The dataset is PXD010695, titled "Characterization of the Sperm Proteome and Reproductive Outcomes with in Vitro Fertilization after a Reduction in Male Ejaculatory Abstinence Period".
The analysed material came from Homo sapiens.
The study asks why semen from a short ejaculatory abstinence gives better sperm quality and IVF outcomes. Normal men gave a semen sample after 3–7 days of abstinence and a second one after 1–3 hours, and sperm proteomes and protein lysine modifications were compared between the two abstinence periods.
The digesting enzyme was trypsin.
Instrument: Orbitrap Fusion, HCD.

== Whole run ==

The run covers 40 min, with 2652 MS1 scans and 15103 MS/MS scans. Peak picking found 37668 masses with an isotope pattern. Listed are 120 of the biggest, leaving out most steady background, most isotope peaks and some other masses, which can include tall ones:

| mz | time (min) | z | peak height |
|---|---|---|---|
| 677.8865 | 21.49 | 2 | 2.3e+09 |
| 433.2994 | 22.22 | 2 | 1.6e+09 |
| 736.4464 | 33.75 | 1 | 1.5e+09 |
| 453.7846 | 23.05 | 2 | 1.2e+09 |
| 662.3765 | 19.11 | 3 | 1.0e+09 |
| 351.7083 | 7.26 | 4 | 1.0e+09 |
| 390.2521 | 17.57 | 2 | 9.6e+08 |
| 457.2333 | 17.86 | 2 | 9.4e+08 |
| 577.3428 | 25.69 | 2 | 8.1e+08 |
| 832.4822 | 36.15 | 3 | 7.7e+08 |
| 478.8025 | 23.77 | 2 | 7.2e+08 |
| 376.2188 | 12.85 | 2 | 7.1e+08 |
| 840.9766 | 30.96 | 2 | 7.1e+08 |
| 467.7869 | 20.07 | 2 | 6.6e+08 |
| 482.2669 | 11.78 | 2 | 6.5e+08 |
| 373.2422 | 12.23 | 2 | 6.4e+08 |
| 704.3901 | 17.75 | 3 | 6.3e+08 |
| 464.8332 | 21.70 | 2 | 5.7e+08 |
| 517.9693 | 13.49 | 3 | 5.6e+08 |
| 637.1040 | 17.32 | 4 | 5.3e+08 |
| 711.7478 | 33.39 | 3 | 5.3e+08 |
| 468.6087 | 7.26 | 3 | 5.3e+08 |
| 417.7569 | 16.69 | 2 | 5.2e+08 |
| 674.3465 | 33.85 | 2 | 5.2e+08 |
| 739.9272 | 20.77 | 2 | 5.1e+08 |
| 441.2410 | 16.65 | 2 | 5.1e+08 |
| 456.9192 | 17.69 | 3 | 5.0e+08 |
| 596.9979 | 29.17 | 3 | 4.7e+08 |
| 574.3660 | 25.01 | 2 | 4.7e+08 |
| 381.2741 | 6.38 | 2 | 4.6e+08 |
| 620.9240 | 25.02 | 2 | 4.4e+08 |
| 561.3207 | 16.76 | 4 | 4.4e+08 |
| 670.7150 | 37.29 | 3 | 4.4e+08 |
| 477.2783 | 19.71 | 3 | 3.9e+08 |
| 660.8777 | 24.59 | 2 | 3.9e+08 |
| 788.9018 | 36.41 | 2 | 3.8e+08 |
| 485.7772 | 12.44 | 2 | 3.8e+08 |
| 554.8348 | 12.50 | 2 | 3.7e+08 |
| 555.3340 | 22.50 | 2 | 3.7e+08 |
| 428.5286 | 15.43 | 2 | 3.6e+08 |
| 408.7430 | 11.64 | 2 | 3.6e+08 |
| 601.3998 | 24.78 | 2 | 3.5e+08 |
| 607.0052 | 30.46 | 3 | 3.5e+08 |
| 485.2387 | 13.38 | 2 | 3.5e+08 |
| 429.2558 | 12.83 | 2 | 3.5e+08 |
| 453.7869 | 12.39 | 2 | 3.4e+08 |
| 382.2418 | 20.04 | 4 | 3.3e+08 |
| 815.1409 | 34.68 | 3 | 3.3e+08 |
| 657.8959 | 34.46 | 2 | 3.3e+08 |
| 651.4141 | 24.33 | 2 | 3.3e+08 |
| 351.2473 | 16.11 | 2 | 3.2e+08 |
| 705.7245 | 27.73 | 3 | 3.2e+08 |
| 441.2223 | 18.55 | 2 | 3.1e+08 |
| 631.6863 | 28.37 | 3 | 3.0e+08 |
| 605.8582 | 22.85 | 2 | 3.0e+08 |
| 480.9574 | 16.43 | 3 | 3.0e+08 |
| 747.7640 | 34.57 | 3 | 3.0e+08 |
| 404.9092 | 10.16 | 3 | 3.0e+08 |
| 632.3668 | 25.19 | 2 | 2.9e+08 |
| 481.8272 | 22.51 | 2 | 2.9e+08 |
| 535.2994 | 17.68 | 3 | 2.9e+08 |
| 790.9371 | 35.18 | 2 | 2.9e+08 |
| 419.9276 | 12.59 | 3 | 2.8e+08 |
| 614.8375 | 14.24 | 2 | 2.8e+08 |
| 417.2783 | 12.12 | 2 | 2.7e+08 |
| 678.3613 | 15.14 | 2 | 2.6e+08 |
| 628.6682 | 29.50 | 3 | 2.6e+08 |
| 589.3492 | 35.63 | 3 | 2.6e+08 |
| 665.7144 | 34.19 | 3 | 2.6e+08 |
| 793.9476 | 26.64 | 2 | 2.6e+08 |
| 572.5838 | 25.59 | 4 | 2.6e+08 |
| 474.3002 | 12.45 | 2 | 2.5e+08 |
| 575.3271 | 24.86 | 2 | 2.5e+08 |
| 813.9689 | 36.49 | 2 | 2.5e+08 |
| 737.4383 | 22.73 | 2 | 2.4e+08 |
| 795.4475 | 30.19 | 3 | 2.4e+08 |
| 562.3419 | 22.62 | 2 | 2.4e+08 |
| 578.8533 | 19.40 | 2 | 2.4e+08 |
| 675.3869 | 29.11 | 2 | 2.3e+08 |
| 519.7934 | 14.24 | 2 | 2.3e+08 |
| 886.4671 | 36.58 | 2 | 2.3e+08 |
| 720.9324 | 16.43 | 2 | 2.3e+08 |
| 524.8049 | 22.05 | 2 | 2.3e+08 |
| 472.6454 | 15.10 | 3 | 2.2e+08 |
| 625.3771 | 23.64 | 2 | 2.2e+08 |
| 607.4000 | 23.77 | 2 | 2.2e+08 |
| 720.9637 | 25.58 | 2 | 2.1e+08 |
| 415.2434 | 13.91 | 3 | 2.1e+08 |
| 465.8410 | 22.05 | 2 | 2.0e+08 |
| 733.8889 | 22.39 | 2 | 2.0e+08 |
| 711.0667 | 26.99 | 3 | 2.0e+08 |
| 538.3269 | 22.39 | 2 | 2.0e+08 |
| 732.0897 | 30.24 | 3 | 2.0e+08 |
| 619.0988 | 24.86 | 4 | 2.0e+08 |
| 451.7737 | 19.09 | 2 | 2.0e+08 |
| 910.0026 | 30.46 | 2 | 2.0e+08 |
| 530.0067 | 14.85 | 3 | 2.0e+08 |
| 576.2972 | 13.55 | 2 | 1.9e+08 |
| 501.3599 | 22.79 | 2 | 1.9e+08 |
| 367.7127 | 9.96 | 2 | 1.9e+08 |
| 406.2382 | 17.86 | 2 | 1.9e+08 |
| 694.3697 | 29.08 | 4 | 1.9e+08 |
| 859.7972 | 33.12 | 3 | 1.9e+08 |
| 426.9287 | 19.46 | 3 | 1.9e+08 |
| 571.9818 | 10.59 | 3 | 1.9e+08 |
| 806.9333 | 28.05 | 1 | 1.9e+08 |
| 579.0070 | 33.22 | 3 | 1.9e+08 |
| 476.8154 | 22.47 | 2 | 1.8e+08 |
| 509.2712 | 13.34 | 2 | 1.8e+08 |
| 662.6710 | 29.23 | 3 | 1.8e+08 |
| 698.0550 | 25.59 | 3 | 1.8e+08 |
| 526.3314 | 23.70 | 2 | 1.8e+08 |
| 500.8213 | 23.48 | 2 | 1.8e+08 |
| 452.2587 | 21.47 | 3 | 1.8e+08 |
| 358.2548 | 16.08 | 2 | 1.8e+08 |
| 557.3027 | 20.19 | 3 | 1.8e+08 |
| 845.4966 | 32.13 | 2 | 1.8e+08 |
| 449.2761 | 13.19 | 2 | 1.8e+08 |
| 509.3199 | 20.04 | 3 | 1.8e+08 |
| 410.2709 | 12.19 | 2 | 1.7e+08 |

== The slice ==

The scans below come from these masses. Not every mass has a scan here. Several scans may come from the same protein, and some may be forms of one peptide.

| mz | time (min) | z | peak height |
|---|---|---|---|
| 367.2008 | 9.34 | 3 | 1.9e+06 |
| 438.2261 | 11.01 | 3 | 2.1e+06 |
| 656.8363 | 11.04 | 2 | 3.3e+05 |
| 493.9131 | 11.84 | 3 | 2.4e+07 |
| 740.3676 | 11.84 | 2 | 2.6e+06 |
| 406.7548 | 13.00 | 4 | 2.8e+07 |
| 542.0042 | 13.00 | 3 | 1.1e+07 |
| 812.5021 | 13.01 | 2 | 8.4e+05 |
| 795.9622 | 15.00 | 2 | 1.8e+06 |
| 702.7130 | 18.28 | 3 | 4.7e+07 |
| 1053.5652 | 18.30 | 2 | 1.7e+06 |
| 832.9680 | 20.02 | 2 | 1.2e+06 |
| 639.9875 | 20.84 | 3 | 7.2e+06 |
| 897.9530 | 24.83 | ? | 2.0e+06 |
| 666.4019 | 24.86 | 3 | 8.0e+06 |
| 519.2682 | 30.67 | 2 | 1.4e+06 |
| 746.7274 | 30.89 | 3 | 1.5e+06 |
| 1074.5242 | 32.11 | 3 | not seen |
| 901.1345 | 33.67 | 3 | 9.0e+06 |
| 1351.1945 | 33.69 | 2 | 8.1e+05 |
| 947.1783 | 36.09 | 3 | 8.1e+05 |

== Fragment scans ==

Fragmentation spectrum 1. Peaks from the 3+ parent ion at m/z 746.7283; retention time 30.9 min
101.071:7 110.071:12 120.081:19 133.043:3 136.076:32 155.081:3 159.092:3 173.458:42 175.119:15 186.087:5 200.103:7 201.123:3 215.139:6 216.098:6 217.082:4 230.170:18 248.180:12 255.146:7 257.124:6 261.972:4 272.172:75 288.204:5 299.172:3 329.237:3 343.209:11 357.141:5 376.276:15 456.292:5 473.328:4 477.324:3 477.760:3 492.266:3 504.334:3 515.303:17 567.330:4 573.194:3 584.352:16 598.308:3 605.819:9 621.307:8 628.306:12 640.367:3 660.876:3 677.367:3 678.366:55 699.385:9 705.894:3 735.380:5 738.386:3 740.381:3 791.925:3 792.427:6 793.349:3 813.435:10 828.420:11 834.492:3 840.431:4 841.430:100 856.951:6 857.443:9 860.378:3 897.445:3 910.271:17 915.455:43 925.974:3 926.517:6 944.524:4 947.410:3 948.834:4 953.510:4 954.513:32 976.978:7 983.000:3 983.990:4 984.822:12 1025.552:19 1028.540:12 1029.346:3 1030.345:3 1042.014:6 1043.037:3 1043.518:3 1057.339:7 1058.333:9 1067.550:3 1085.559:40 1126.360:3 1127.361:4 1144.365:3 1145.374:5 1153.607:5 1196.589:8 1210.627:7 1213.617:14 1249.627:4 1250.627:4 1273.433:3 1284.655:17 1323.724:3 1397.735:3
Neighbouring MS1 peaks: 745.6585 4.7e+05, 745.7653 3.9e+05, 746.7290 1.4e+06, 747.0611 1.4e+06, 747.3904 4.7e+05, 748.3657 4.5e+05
Proposed peptide: (+229.16)-VADYYIAQGLSEDQLAPR (confident, 99%)
Protein: Radial spoke head protein 9 homolog (RSPH9, Q9H1X1)
Peak identities: 841.43 b5, 272.17 y2, 678.37 b4, 915.46 y8, 1085.56 y10, 954.51 b6, 136.08 immonium Y, 1025.55 b7, 230.17 intact tag, 515.30 b3, 1284.66 y12, 584.35 y5, 175.12 y1, 1213.62 y11, 1028.54 y9, 343.21 y3, 828.42 y7, 813.44 a5, 699.39 y6, 1196.59 y11-NH3, 101.07 immonium Q, 1210.63 b9, 200.10 internal AQ, 255.15 y2-NH3, 257.12 internal AQG, 926.52 a6, 1153.61 b8, 456.29 y4, 186.09 internal QG, 567.33 y5-NH3, 217.08 internal SE, 1397.74 y13, 598.31 y11-H2O++, 329.24 b1, 1323.72 b10, 1067.55 y10-H2O, 201.12 internal LS, 299.17 internal QGL, 897.45 y8-H2O

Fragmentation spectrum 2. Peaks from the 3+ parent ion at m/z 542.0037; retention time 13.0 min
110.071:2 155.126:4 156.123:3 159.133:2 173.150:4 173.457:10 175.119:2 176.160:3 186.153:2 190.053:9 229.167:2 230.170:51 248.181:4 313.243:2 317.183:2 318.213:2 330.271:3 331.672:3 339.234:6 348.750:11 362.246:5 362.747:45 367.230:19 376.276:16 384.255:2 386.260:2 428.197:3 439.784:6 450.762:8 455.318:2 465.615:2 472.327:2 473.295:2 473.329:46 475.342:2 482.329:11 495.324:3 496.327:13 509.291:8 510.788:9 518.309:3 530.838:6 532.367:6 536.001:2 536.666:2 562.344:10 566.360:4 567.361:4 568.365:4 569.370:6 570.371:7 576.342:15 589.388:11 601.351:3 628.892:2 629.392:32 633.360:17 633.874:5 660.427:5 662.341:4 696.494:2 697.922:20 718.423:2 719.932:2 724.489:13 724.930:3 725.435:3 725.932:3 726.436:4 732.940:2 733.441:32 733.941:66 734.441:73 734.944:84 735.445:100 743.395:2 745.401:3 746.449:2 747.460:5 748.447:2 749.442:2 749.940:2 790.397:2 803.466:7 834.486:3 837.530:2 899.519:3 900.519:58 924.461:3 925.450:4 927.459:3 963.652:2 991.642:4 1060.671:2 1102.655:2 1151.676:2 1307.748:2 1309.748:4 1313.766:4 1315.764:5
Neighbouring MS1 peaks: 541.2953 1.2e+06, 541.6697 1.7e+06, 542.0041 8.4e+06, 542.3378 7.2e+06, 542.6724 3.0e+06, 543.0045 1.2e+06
Proposed peptide: (+229.16)-HK(+229.16)PGLC(+57.02)PK(+229.16) (confident, 99%)
Protein: WAP four-disulfide core domain protein 8 (WFDC8, Q8IUA0)
Peak identities: 900.52 y6, 230.17 intact tag, 473.33 y2, 362.75 b2++, 629.39 y7++, 367.23 b1, 633.36 y3, 376.28 y1, 576.34 b6++, 724.49 b2, 496.33 b5++, 450.76 y6++, 803.47 y5, 339.23 a1, 439.78 b4++, 991.64 b5, 428.20 internal PGLC(+57.02), 110.07 immonium H, 746.45 y4, 536.00 p-H2O+++, 963.65 a5, 317.18 y3++, 1151.68 b6, 696.49 a2, 455.32 y2-H2O

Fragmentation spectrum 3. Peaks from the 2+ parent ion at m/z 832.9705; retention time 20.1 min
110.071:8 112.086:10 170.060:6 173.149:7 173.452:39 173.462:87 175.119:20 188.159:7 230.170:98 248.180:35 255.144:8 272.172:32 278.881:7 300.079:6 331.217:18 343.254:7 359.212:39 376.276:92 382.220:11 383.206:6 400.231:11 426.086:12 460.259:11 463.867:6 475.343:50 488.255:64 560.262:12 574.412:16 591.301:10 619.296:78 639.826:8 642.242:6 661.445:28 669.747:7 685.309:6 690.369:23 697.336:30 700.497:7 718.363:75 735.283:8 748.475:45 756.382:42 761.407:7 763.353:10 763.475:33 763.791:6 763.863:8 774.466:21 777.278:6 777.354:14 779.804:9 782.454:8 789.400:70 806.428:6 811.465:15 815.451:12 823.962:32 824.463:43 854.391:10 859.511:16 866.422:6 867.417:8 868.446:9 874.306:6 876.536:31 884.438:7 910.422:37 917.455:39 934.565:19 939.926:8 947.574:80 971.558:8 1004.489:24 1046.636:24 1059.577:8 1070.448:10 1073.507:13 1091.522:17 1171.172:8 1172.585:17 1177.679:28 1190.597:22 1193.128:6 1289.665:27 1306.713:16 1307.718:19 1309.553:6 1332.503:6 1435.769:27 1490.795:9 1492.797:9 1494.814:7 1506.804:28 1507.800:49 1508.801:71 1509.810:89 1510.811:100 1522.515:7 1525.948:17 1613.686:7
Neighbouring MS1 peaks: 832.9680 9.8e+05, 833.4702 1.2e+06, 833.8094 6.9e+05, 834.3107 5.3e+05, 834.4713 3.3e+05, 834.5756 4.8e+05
Proposed peptide: (+229.16)-EEMVAQSSVVK(+229.16) (confident, 99%)
Protein: Radial spoke head protein 9 homolog (RSPH9, Q9H1X1)
Peak identities: 230.17 intact tag, 376.28 y1, 947.57 y7, 619.30 b3, 718.36 b4, 789.40 b5, 488.26 b2, 475.34 y2, 748.48 y5, 824.46 p-NH3++, 359.21 b1, 917.46 b6, 823.96 p-H2O++, 876.54 y6, 1177.68 y9, 661.45 y4, 1289.67 b10, 1046.64 y8, 1004.49 b7, 690.37 a4, 1190.60 b9, 1307.72 y10 isotope, 331.22 a1, 1172.59 b9-H2O, 1091.52 b8, 859.51 y6-NH3, 574.41 y3, 1306.71 y10, 1073.51 b8-H2O, 460.26 a2, 591.30 a3, 761.41 a5

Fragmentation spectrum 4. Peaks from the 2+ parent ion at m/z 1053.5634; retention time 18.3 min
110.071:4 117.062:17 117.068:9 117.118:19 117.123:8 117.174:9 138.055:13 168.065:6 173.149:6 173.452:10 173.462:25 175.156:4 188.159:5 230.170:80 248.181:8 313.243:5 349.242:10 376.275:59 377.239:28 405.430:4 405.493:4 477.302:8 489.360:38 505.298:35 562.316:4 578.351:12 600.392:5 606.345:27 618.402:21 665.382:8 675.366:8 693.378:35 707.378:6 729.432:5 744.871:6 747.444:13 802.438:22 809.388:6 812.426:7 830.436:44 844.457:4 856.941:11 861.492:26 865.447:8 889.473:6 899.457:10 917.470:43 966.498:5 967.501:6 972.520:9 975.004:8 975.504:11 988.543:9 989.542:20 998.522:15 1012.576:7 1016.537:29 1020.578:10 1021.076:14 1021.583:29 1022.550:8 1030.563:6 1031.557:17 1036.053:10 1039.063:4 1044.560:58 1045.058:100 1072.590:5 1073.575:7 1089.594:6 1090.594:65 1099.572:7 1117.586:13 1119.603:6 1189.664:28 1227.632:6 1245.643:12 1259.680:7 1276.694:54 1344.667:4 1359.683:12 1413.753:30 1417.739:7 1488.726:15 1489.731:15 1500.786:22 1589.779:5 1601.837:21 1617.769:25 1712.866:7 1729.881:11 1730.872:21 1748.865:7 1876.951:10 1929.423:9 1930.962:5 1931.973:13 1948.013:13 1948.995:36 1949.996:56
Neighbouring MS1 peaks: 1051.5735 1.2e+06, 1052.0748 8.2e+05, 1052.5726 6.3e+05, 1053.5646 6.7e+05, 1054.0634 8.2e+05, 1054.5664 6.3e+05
Proposed peptide: (+229.16)-FQTSHSVTQNEELK(+229.16) (confident, 99%)
Protein: Coiled-coil domain-containing protein 136 (CCDC136, Q96JN2)
Peak identities: 1045.06 p-NH3++, 230.17 intact tag, 1090.59 y7, 376.28 y1, 1044.56 p-H2O++, 1276.69 y9, 830.44 b5, 917.47 b6, 489.36 y2, 693.38 b4, 505.30 b2, 1413.75 y10, 1016.54 b7, 377.24 b1, 1189.66 y8, 606.35 b3, 861.49 y5, 1617.77 b12, 802.44 a5, 1500.79 y11, 618.40 y3, 1730.87 y13 isotope, 1601.84 y12, 989.54 y6, 1489.73 b11 isotope, 998.52 b7-H2O, 1488.73 b11, 1117.59 b8, 747.44 y4, 1245.64 b9, 1359.68 b10, 578.35 a3, 1729.88 y13, 899.46 b6-H2O, 349.24 a1, 972.52 y6-NH3, 988.54 a7, 865.45 y13++, 665.38 a4, 675.37 b4-H2O, 477.30 a2, 1073.58 y7-NH3, 812.43 b5-H2O, 1099.57 b8-H2O, 889.47 a6, 744.87 b11++, 809.39 b12++, 1227.63 b9-H2O, 1089.59 a8, 707.38 y10++, 600.39 y3-H2O, 1589.78 a12, 1072.59 y7-H2O, 729.43 y4-H2O, 110.07 immonium H, 844.46 y5-NH3

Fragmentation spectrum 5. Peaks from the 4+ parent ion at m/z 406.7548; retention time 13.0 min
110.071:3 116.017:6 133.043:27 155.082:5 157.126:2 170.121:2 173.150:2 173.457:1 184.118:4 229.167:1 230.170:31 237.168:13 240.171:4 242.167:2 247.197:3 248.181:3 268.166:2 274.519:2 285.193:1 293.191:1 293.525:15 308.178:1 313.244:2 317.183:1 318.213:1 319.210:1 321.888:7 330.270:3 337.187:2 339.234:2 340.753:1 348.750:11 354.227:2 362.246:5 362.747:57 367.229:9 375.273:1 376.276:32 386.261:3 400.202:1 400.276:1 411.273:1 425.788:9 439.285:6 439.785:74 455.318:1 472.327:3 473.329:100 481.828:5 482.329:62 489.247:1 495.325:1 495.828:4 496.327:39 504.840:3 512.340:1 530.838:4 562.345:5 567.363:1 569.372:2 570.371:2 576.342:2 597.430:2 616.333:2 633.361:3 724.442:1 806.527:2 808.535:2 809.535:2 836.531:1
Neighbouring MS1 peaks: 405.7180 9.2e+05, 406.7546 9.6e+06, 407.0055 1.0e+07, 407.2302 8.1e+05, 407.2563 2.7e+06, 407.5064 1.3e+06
Same neutral mass as scan 2, at another charge and at about the same time. The peaks in common include that scan's b2++, b4++, b5++, b6++, y1, y2, y3 and y3++.
Proposed peptide: (+229.16)-HK(+229.16)PGLC(+57.02)PK(+229.16) (confident, 99%)
Protein: WAP four-disulfide core domain protein 8 (WFDC8, Q8IUA0)
Peak identities: 473.33 y2, 439.79 b4++, 362.75 b2++, 496.33 b5++, 376.28 y1, 230.17 intact tag, 133.04 immonium C(cam), 293.53 b4+++, 237.17 y2++, 367.23 b1, 155.08 internal PG, 184.12 b1++, 633.36 y3, 110.07 immonium H, 339.23 a1, 268.17 internal PGL, 242.17 b2+++, 576.34 b6++, 616.33 y3-NH3, 274.52 b3+++, 455.32 y2-H2O, 512.34 internal K(+229.16)PG, 317.18 y3++, 411.27 b3++

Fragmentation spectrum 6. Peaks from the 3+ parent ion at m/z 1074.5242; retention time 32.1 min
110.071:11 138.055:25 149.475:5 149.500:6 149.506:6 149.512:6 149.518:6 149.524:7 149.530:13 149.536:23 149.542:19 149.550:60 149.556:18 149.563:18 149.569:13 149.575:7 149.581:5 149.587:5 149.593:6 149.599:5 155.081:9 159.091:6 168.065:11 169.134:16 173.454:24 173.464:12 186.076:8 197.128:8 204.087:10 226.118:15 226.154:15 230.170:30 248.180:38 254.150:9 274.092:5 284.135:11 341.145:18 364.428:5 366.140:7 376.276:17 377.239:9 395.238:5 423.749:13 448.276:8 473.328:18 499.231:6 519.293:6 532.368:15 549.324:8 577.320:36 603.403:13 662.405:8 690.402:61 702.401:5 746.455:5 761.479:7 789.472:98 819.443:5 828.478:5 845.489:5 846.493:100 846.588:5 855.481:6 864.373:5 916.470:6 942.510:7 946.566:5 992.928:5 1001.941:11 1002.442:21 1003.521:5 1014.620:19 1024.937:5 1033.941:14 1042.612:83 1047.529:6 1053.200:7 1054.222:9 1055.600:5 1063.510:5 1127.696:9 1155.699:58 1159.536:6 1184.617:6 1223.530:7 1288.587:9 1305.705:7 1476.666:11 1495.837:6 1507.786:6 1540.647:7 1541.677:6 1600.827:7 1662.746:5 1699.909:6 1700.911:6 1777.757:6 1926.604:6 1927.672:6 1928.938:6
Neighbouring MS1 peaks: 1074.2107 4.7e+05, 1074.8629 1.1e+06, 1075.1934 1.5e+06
Proposed peptide: none found

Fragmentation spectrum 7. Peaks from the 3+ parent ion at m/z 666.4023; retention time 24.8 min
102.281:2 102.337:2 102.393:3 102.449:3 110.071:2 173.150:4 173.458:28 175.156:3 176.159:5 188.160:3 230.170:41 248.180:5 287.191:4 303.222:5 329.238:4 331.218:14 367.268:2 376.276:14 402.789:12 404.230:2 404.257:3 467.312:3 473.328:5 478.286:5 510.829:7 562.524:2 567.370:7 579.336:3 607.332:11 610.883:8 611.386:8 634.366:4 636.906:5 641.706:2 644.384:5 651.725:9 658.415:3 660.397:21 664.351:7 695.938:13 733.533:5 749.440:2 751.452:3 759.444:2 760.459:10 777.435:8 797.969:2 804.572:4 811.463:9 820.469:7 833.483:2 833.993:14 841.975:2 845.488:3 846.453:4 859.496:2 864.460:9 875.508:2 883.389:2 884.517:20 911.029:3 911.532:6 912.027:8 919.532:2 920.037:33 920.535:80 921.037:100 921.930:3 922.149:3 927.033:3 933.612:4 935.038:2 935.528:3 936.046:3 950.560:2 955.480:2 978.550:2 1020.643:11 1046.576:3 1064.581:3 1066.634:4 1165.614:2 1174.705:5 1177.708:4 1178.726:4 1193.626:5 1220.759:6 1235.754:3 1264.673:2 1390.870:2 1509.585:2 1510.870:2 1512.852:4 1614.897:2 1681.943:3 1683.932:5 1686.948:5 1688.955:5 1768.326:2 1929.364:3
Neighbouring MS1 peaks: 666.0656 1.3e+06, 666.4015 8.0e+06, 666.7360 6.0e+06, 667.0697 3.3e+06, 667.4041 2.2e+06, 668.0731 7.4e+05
Proposed peptide: (+229.16)-TFEGLSLSEAK(+229.16)K(+229.16) (confident, 99%)
Protein: Radial spoke head protein 9 homolog (RSPH9, Q9H1X1)
Peak identities: 230.17 intact tag, 660.40 p-H2O+++, 376.28 y1, 833.99 y11++, 331.22 b1, 695.94 y9++, 402.79 y3++, 607.33 b3, 1020.64 y5, 760.46 y10++, 864.46 b6, 811.46 b11++, 777.44 b5, 611.39 y7++ isotope, 610.88 y7++, 510.83 y5++, 664.35 b4, 567.37 y6++, 1220.76 y7, 1193.63 b9, 478.29 b2, 733.53 y2, 303.22 a1, 804.57 y3, 846.45 b6-H2O, 933.61 y4, 751.45 y10-H2O++, 658.42 y8-H2O++, 579.34 a3, 1046.58 b8-H2O, 1064.58 b8, 467.31 y4++, 749.44 a5, 367.27 y2++, 1390.87 y9, 1264.67 b10

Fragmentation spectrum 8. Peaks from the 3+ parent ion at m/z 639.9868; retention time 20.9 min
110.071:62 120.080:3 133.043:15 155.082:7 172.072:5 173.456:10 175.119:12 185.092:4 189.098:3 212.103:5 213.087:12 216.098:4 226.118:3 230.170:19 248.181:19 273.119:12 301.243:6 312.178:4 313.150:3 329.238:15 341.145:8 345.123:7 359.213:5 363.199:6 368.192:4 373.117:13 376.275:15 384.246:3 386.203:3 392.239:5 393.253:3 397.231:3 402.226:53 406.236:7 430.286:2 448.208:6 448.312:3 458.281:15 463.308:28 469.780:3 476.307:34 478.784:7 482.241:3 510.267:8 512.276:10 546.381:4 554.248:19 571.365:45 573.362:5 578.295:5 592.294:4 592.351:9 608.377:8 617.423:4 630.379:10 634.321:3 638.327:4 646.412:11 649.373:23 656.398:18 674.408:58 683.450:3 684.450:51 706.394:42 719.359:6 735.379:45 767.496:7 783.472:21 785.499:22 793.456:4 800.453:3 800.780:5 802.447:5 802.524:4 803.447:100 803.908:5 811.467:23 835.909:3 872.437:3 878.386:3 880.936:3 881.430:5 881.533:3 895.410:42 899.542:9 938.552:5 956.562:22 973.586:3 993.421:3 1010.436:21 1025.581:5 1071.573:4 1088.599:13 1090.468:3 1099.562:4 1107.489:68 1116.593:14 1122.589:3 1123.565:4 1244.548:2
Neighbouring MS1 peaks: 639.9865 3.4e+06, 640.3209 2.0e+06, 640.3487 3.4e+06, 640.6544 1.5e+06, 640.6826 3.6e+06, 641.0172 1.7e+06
Proposed peptide: (+229.16)-VFPTHPDC(+57.02)PQFSTR (confident, 99%)
Protein: Coiled-coil domain-containing protein 27 (CCDC27, Q2M243)
Peak identities: 1107.49 y9, 110.07 immonium H, 674.41 b4, 735.38 y6, 895.41 y7, 476.31 b2, 811.47 b5, 1010.44 y8, 783.47 a5, 230.17 intact tag, 554.25 y9++, 656.40 b4-H2O, 133.04 immonium C(cam), 329.24 b1, 373.12 internal PDC(+57.02), 175.12 y1, 646.41 a4, 512.28 b7++, 510.27 y4, 406.24 b5++, 448.21 y7++, 363.20 y3, 301.24 a1, 573.36 b3, 638.33 y5, 793.46 b5-H2O, 592.29 b8++, 368.19 y6++, 397.23 b5-H2O++, 120.08 immonium F, 1090.47 y9-NH3, 878.39 y7-NH3, 448.31 a2, 1244.55 y10
Probably mixed in: (+229.16)-EVILTNGC(+57.02)PGGESK(+229.16), charge 3, m/z 640.35; its peaks: 376.28 y1, 458.28 b2, 463.31 y2, 571.37 b3, 592.35 y3, 649.37 y4, 684.45 b4, 706.39 y5, 785.50 b5, 803.45 y6, 899.54 b6, 956.56 b7, 1116.59 b8

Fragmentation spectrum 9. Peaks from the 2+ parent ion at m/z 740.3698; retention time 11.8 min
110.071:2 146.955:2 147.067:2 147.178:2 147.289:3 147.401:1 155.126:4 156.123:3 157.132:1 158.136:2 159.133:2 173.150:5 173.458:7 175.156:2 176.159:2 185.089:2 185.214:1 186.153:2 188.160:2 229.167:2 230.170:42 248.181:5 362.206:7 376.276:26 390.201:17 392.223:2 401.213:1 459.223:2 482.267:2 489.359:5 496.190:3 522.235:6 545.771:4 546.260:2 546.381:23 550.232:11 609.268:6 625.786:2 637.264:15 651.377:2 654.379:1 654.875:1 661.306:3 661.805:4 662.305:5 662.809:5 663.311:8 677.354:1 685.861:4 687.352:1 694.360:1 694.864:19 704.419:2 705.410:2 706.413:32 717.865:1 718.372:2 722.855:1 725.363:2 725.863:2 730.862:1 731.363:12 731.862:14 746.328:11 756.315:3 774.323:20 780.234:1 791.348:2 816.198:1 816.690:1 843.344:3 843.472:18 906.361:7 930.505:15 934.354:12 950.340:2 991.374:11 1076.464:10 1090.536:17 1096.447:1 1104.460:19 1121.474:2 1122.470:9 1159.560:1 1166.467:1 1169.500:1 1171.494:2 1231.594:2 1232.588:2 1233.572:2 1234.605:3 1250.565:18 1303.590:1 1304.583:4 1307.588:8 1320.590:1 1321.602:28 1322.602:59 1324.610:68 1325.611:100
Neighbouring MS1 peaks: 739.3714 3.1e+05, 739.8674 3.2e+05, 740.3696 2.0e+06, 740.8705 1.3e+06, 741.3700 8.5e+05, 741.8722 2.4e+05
Proposed peptide: (+229.16)-C(+57.02)C(+57.02)SHC(+57.02)GLK(+229.16) (confident, 99%)
Protein: WAP four-disulfide core domain protein 8 (WFDC8, Q8IUA0)
Peak identities: 230.17 intact tag, 706.41 y4, 376.28 y1, 546.38 y3, 774.32 b4, 1104.46 b7, 843.47 y5, 390.20 b1, 1090.54 y7, 637.26 b3, 930.51 y6, 731.86 p-H2O++ isotope, 731.36 p-H2O++, 934.35 b5, 550.23 b2, 991.37 b6, 746.33 a4, 1076.46 a7, 906.36 a5, 362.21 a1, 522.24 a2, 609.27 a3, 489.36 y2, 545.77 y7++, 496.19 b6++, 756.32 b4-H2O, 110.07 immonium H

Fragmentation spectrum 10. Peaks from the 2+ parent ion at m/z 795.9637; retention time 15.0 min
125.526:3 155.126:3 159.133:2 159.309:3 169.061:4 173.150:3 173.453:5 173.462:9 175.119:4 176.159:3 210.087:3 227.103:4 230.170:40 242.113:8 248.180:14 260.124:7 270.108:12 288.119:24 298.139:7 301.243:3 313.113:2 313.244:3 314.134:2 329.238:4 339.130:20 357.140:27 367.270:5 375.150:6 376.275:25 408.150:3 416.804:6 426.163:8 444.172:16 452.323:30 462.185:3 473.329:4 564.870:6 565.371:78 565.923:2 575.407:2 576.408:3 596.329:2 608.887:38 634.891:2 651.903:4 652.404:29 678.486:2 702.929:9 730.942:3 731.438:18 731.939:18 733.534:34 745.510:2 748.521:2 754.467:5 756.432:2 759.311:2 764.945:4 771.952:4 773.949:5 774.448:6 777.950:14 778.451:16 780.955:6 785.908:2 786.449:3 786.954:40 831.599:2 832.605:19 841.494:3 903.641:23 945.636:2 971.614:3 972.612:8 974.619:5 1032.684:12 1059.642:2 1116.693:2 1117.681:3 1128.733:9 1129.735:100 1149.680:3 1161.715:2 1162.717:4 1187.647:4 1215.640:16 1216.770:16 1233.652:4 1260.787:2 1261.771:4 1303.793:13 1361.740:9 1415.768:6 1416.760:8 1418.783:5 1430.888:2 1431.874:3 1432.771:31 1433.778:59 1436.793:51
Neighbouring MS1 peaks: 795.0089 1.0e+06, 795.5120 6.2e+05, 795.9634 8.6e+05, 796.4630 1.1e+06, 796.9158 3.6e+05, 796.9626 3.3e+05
Proposed peptide: (+42.01)-SGTSSPEAVK(+229.16)K(+229.16) (fairly confident, 90%)
Protein: Protein MON2 homolog (MON2, Q7Z3U7)
Peak identities: 1129.74 y6, 565.37 y6++, 230.17 intact tag, 786.95 p-H2O++, 608.89 y7++, 733.53 y2, 652.40 y8++, 357.14 b4-H2O, 376.28 y1, 288.12 b3, 903.64 y4, 832.61 y3, 731.94 y10++ isotope, 731.44 y10++, 444.17 b5-H2O, 1216.77 y7, 1215.64 b10, 1303.79 y8, 1032.68 y5, 270.11 b3-H2O, 702.93 y9++, 298.14 internal PEA, 260.12 a3, 375.15 b4, 754.47 internal PEAVK(+229.16), 227.10 internal PE, 1187.65 a10, 169.06 b2-H2O, 462.19 b5, 314.13 internal SPE, 759.31 b8

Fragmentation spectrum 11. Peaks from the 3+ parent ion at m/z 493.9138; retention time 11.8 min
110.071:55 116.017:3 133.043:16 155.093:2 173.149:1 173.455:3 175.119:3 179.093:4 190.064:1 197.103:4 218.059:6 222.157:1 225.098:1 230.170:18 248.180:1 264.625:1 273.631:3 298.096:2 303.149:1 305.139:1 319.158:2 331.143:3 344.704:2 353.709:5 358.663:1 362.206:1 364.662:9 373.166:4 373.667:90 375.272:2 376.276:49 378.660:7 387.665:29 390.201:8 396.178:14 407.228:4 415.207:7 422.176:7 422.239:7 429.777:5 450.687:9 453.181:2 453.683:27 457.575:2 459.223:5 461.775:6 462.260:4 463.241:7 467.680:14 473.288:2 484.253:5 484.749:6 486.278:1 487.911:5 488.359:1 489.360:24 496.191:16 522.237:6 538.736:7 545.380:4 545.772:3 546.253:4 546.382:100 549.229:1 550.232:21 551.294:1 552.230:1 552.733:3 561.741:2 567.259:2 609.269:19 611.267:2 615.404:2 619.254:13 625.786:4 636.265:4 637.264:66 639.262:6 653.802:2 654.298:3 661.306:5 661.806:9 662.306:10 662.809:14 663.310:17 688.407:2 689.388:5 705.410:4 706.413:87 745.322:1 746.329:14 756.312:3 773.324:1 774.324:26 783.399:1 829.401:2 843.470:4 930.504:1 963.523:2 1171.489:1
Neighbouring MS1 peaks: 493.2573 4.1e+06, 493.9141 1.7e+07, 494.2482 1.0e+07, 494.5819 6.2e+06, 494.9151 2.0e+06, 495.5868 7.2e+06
Same neutral mass as scan 9, in a different charge state and at about the same time. Shared peaks include that scan's b6++, y1, y2, y3, y4, y5, y6 and y7++.
Proposed peptide: (+229.16)-C(+57.02)C(+57.02)SHC(+57.02)GLK(+229.16) (confident, 99%)
Protein: WAP four-disulfide core domain protein 8 (WFDC8, Q8IUA0)
Peak identities: 546.38 y3, 706.41 y4, 637.26 b3, 110.07 immonium H, 376.28 y1, 387.67 b4++, 774.32 b4, 489.36 y2, 550.23 b2, 609.27 a3, 230.17 intact tag, 496.19 b6++, 133.04 immonium C(cam), 467.68 b5++, 746.33 a4, 619.25 b3-H2O, 390.20 b1, 378.66 b4-H2O++, 422.24 y5++, 218.06 internal C(+57.02)G, 522.24 a2, 689.39 y4-NH3, 487.91 p-H2O+++, 353.71 y4++, 197.10 internal SH-CO, 843.47 y5, 756.31 b4-H2O, 545.77 y7++, 552.73 b7++, 331.14 internal C(+57.02)GL, 298.10 internal HC(+57.02), 930.50 y6, 362.21 a1, 190.06 internal C(+57.02)G-CO, 225.10 internal SH

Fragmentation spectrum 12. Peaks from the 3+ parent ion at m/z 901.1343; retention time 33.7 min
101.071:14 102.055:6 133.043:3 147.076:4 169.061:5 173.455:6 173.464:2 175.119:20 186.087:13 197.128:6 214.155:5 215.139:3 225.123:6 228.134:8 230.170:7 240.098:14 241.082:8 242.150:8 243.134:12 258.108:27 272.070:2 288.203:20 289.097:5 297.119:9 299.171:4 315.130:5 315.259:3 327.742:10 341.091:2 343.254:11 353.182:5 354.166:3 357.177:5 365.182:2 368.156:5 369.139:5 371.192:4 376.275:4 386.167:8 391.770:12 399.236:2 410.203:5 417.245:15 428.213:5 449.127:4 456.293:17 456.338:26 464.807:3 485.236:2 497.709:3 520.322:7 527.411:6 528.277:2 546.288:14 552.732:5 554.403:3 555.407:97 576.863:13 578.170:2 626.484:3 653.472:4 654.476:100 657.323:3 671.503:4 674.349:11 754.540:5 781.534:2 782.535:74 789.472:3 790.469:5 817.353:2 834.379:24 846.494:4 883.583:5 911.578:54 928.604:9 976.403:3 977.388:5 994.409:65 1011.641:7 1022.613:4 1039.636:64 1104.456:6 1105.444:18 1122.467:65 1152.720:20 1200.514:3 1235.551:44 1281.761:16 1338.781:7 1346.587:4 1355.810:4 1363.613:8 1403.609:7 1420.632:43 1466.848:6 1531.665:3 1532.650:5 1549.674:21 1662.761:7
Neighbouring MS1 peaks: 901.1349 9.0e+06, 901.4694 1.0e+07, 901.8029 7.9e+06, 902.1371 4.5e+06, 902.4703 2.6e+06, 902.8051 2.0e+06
Proposed peptide: (+229.16)-LLVVQEQLEGQLQC(+57.02)C(+57.02)QEELR (confident, 99%)
Protein: Coiled-coil domain-containing protein 136 (CCDC136, Q96JN2)
Peak identities: 654.48 b4, 555.41 b3, 782.54 b5, 1122.47 y8, 994.41 y7, 1039.64 b7, 911.58 b6, 1235.55 y9, 1420.63 y11, 258.11 internal QE, 456.34 b2, 834.38 y6, 1549.67 y12, 288.20 y2, 175.12 y1, 1152.72 b8, 1105.44 y8-NH3, 1281.76 b9, 417.25 y3, 546.29 y4, 101.07 immonium Q, 240.10 internal QE-H2O, 186.09 internal GQ, 243.13 internal LE, 674.35 y5, 343.25 b1, 297.12 internal EGQ-H2O, 242.15 internal QL, 228.13 internal VQ, 1363.61 y10, 386.17 internal QEQ, 1662.76 y13, 1403.61 y11-NH3, 230.17 intact tag, 1338.78 b10, 1011.64 a7, 102.06 immonium E, 1104.46 y8-H2O, 1466.85 b11, 527.41 a3, 225.12 internal LE-H2O, 1532.65 y12-NH3, 353.18 internal EQL-H2O, 754.54 a5, 883.58 a6, 315.13 internal EGQ, 368.16 internal QEQ-H2O, 552.73 y8-H2O++, 977.39 y7-NH3, 289.10 internal QC(+57.02), 357.18 internal VQE, 214.16 internal QL-CO, 428.21 internal QLEG, 1346.59 y10-NH3, 371.19 internal EQL, 1022.61 b7-NH3, 299.17 internal GQL, 449.13 internal QC(+57.02)C(+57.02), 215.14 internal LE-CO, 1531.67 y12-H2O, 626.48 a4, 976.40 y7-H2O, 657.32 y5-NH3, 497.71 y7++, 315.26 a1, 133.04 immonium C(cam), 485.24 internal VQEQ, 578.17 internal C(+57.02)C(+57.02)QE, 399.24 y3-H2O, 528.28 y4-H2O, 817.35 y6-NH3

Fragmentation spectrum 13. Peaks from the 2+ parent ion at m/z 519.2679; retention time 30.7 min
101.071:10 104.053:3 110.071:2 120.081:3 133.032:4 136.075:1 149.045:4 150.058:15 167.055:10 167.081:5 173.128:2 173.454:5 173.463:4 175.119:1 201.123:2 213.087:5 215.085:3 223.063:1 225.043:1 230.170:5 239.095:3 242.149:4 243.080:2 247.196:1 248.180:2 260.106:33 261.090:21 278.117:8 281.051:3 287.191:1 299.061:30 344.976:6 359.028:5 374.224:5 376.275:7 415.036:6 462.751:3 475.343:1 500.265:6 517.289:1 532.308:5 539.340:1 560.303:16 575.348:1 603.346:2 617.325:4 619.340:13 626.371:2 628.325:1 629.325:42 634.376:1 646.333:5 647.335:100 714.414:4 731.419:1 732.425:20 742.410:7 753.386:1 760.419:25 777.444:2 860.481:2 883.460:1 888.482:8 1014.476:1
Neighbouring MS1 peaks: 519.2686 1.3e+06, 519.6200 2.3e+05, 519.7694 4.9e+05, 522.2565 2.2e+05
Proposed peptide: (+229.16)-GSWSIQM (confident, 99%)
Protein: Radial spoke head protein 9 homolog (RSPH9, Q9H1X1)
Peak identities: 647.34 b4, 629.33 b4-H2O, 260.11 y2-H2O, 760.42 b5, 261.09 y2-NH3, 732.43 a5, 560.30 b3, 150.06 y1, 619.34 a4, 101.07 immonium Q, 278.12 y2, 888.48 b6, 742.41 b5-H2O, 230.17 intact tag, 374.22 b2, 532.31 a3, 242.15 internal IQ, 104.05 immonium M, 173.13 internal SI-CO, 201.12 internal SI, 860.48 a6, 287.19 b1

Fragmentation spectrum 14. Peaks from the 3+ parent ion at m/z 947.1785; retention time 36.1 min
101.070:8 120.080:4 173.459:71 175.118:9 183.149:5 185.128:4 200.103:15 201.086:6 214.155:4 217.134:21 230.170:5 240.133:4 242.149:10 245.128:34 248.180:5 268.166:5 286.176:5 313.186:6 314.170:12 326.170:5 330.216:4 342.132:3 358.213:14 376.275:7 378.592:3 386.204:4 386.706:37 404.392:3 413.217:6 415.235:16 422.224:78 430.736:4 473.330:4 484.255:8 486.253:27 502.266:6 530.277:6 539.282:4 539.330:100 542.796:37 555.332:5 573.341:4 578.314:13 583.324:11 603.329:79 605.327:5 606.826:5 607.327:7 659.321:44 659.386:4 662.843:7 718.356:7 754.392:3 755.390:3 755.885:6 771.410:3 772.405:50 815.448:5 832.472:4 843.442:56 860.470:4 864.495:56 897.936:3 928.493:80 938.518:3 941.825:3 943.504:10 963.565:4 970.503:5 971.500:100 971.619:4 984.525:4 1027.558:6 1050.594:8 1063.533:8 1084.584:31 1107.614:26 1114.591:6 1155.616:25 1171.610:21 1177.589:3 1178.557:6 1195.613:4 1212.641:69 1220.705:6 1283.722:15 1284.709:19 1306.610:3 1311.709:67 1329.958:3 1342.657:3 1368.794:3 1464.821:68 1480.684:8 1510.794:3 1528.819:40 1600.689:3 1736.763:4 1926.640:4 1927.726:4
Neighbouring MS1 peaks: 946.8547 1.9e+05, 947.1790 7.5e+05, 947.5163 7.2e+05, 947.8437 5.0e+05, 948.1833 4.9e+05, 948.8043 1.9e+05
Proposed peptide: (+229.16)-GGGEELAQLAGVPFLGSVPLDPALM(+15.99)R (confident, 99%)
Protein: Cytosolic Fe-S cluster assembly factor NUBP2 (NUBP2, Q9Y5Y2)
Peak identities: 539.33 y5-CH4SO, 971.50 b8, 928.49 y8, 603.33 y5, 1212.64 b11, 1464.82 y14-CH4SO, 1311.71 b12, 864.50 y8-CH4SO, 843.44 b7, 772.41 b6, 659.32 b5, 1528.82 y14, 245.13 y4-NH3++, 1084.58 b9, 1107.61 y11-CH4SO, 1155.62 b10, 1171.61 y11, 1284.71 y12, 415.24 internal PFLG, 200.10 internal AQ, 1283.72 a12, 358.21 internal PFL, 314.17 internal ELA, 943.50 a8, 242.15 internal QL, 175.12 y1, 101.07 immonium Q, 1050.59 y10-CH4SO, 718.36 y6, 530.28 b4, 1114.59 y10, 1220.71 y12-CH4SO, 502.27 internal PFLGS, 1027.56 y9, 313.19 internal LAQ, 230.17 intact tag, 815.45 a7, 326.17 internal PLD, 1195.61 b11-NH3, 120.08 immonium F, 963.57 y9-CH4SO, 214.16 internal QL-CO, 185.13 internal LA, 754.39 b6-H2O

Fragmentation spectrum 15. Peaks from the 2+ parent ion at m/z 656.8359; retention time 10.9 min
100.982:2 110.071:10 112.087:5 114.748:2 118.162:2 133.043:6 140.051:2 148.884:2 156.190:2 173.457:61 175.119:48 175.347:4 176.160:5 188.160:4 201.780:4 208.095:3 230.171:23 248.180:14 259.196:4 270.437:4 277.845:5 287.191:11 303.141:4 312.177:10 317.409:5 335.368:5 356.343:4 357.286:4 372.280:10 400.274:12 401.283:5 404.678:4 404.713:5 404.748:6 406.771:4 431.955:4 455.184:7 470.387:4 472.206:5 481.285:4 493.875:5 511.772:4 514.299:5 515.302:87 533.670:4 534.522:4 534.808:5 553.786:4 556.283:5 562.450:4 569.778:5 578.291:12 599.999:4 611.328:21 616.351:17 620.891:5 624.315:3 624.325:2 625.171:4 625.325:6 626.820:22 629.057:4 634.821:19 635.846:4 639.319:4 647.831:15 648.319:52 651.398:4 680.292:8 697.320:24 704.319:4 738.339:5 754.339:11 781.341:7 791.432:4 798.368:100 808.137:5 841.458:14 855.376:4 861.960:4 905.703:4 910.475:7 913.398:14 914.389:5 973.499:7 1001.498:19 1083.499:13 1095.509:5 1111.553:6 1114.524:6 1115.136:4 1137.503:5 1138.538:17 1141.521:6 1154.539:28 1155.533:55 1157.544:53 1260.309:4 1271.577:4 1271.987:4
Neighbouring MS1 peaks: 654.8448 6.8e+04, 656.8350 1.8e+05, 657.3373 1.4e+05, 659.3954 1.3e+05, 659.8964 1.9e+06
Proposed peptide: (+229.16)-GIDTPQC(+57.02)HR (confident, 99%)
Protein: Laminin subunit beta-2 (LAMB2, P55268)
Peak identities: 798.37 y6, 515.30 b3, 648.32 p-NH3++, 175.12 y1, 697.32 y5, 230.17 intact tag, 1001.50 b7, 1138.54 b8, 616.35 b4, 647.83 p-H2O++, 841.46 b6, 913.40 y7, 400.27 b2, 287.19 b1, 110.07 immonium H, 372.28 a2, 312.18 y2, 680.29 y5-NH3, 973.50 a7, 455.18 y3-NH3, 781.34 y6-NH3, 133.04 immonium C(cam), 569.78 b8++, 472.21 y3, 112.09 immonium R-NH3, 259.20 a1

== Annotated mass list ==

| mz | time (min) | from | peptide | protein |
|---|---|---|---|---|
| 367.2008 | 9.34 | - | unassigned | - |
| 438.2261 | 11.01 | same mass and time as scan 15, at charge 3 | (+229.16)-GIDTPQC(+57.02)HR | LAMB2 |
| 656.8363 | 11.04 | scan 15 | (+229.16)-GIDTPQC(+57.02)HR | LAMB2 |
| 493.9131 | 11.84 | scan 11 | (+229.16)-C(+57.02)C(+57.02)SHC(+57.02)GLK(+229.16) | WFDC8 |
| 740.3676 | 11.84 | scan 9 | (+229.16)-C(+57.02)C(+57.02)SHC(+57.02)GLK(+229.16) | WFDC8 |
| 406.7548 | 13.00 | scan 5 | (+229.16)-HK(+229.16)PGLC(+57.02)PK(+229.16) | WFDC8 |
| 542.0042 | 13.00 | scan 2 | (+229.16)-HK(+229.16)PGLC(+57.02)PK(+229.16) | WFDC8 |
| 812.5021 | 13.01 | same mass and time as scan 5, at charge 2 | (+229.16)-HK(+229.16)PGLC(+57.02)PK(+229.16) | WFDC8 |
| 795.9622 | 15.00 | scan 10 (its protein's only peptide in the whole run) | (+42.01)-SGTSSPEAVK(+229.16)K(+229.16) | MON2 (rests on one peptide) |
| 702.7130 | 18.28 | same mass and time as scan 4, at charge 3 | (+229.16)-FQTSHSVTQNEELK(+229.16) | CCDC136 |
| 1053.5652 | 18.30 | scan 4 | (+229.16)-FQTSHSVTQNEELK(+229.16) | CCDC136 |
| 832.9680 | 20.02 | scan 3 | (+229.16)-EEMVAQSSVVK(+229.16) | RSPH9 |
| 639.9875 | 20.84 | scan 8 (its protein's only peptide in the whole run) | (+229.16)-VFPTHPDC(+57.02)PQFSTR | CCDC27 (rests on one peptide) |
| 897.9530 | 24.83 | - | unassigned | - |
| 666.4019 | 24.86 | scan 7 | (+229.16)-TFEGLSLSEAK(+229.16)K(+229.16) | RSPH9 |
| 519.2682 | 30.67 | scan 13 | (+229.16)-GSWSIQM | RSPH9 |
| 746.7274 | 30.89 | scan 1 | (+229.16)-VADYYIAQGLSEDQLAPR | RSPH9 |
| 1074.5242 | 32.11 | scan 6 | unassigned | - |
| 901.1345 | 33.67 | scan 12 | (+229.16)-LLVVQEQLEGQLQC(+57.02)C(+57.02)QEELR | CCDC136 |
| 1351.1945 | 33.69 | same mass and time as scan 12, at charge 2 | (+229.16)-LLVVQEQLEGQLQC(+57.02)C(+57.02)QEELR | CCDC136 |
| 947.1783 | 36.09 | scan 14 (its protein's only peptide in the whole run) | (+229.16)-GGGEELAQLAGVPFLGSVPLDPALM(+15.99)R | NUBP2 (rests on one peptide) |

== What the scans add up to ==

- Scans 1, 3, 7 and 13: 4 peptides of Radial spoke head protein 9 homolog (RSPH9, Q9H1X1). These scans cover residues 54-71, 90-100, 172-183 and 224-230 of its 276 residues.
- Scans 2, 5, 9 and 11: 2 peptides of WAP four-disulfide core domain protein 8 (WFDC8, Q8IUA0). These scans cover residues 46-53 and 228-235 of its 241 residues.
- Scans 4 and 12: 2 peptides of Coiled-coil domain-containing protein 136 (CCDC136, Q96JN2). These scans cover residues 355-368 and 946-965 of its 1154 residues.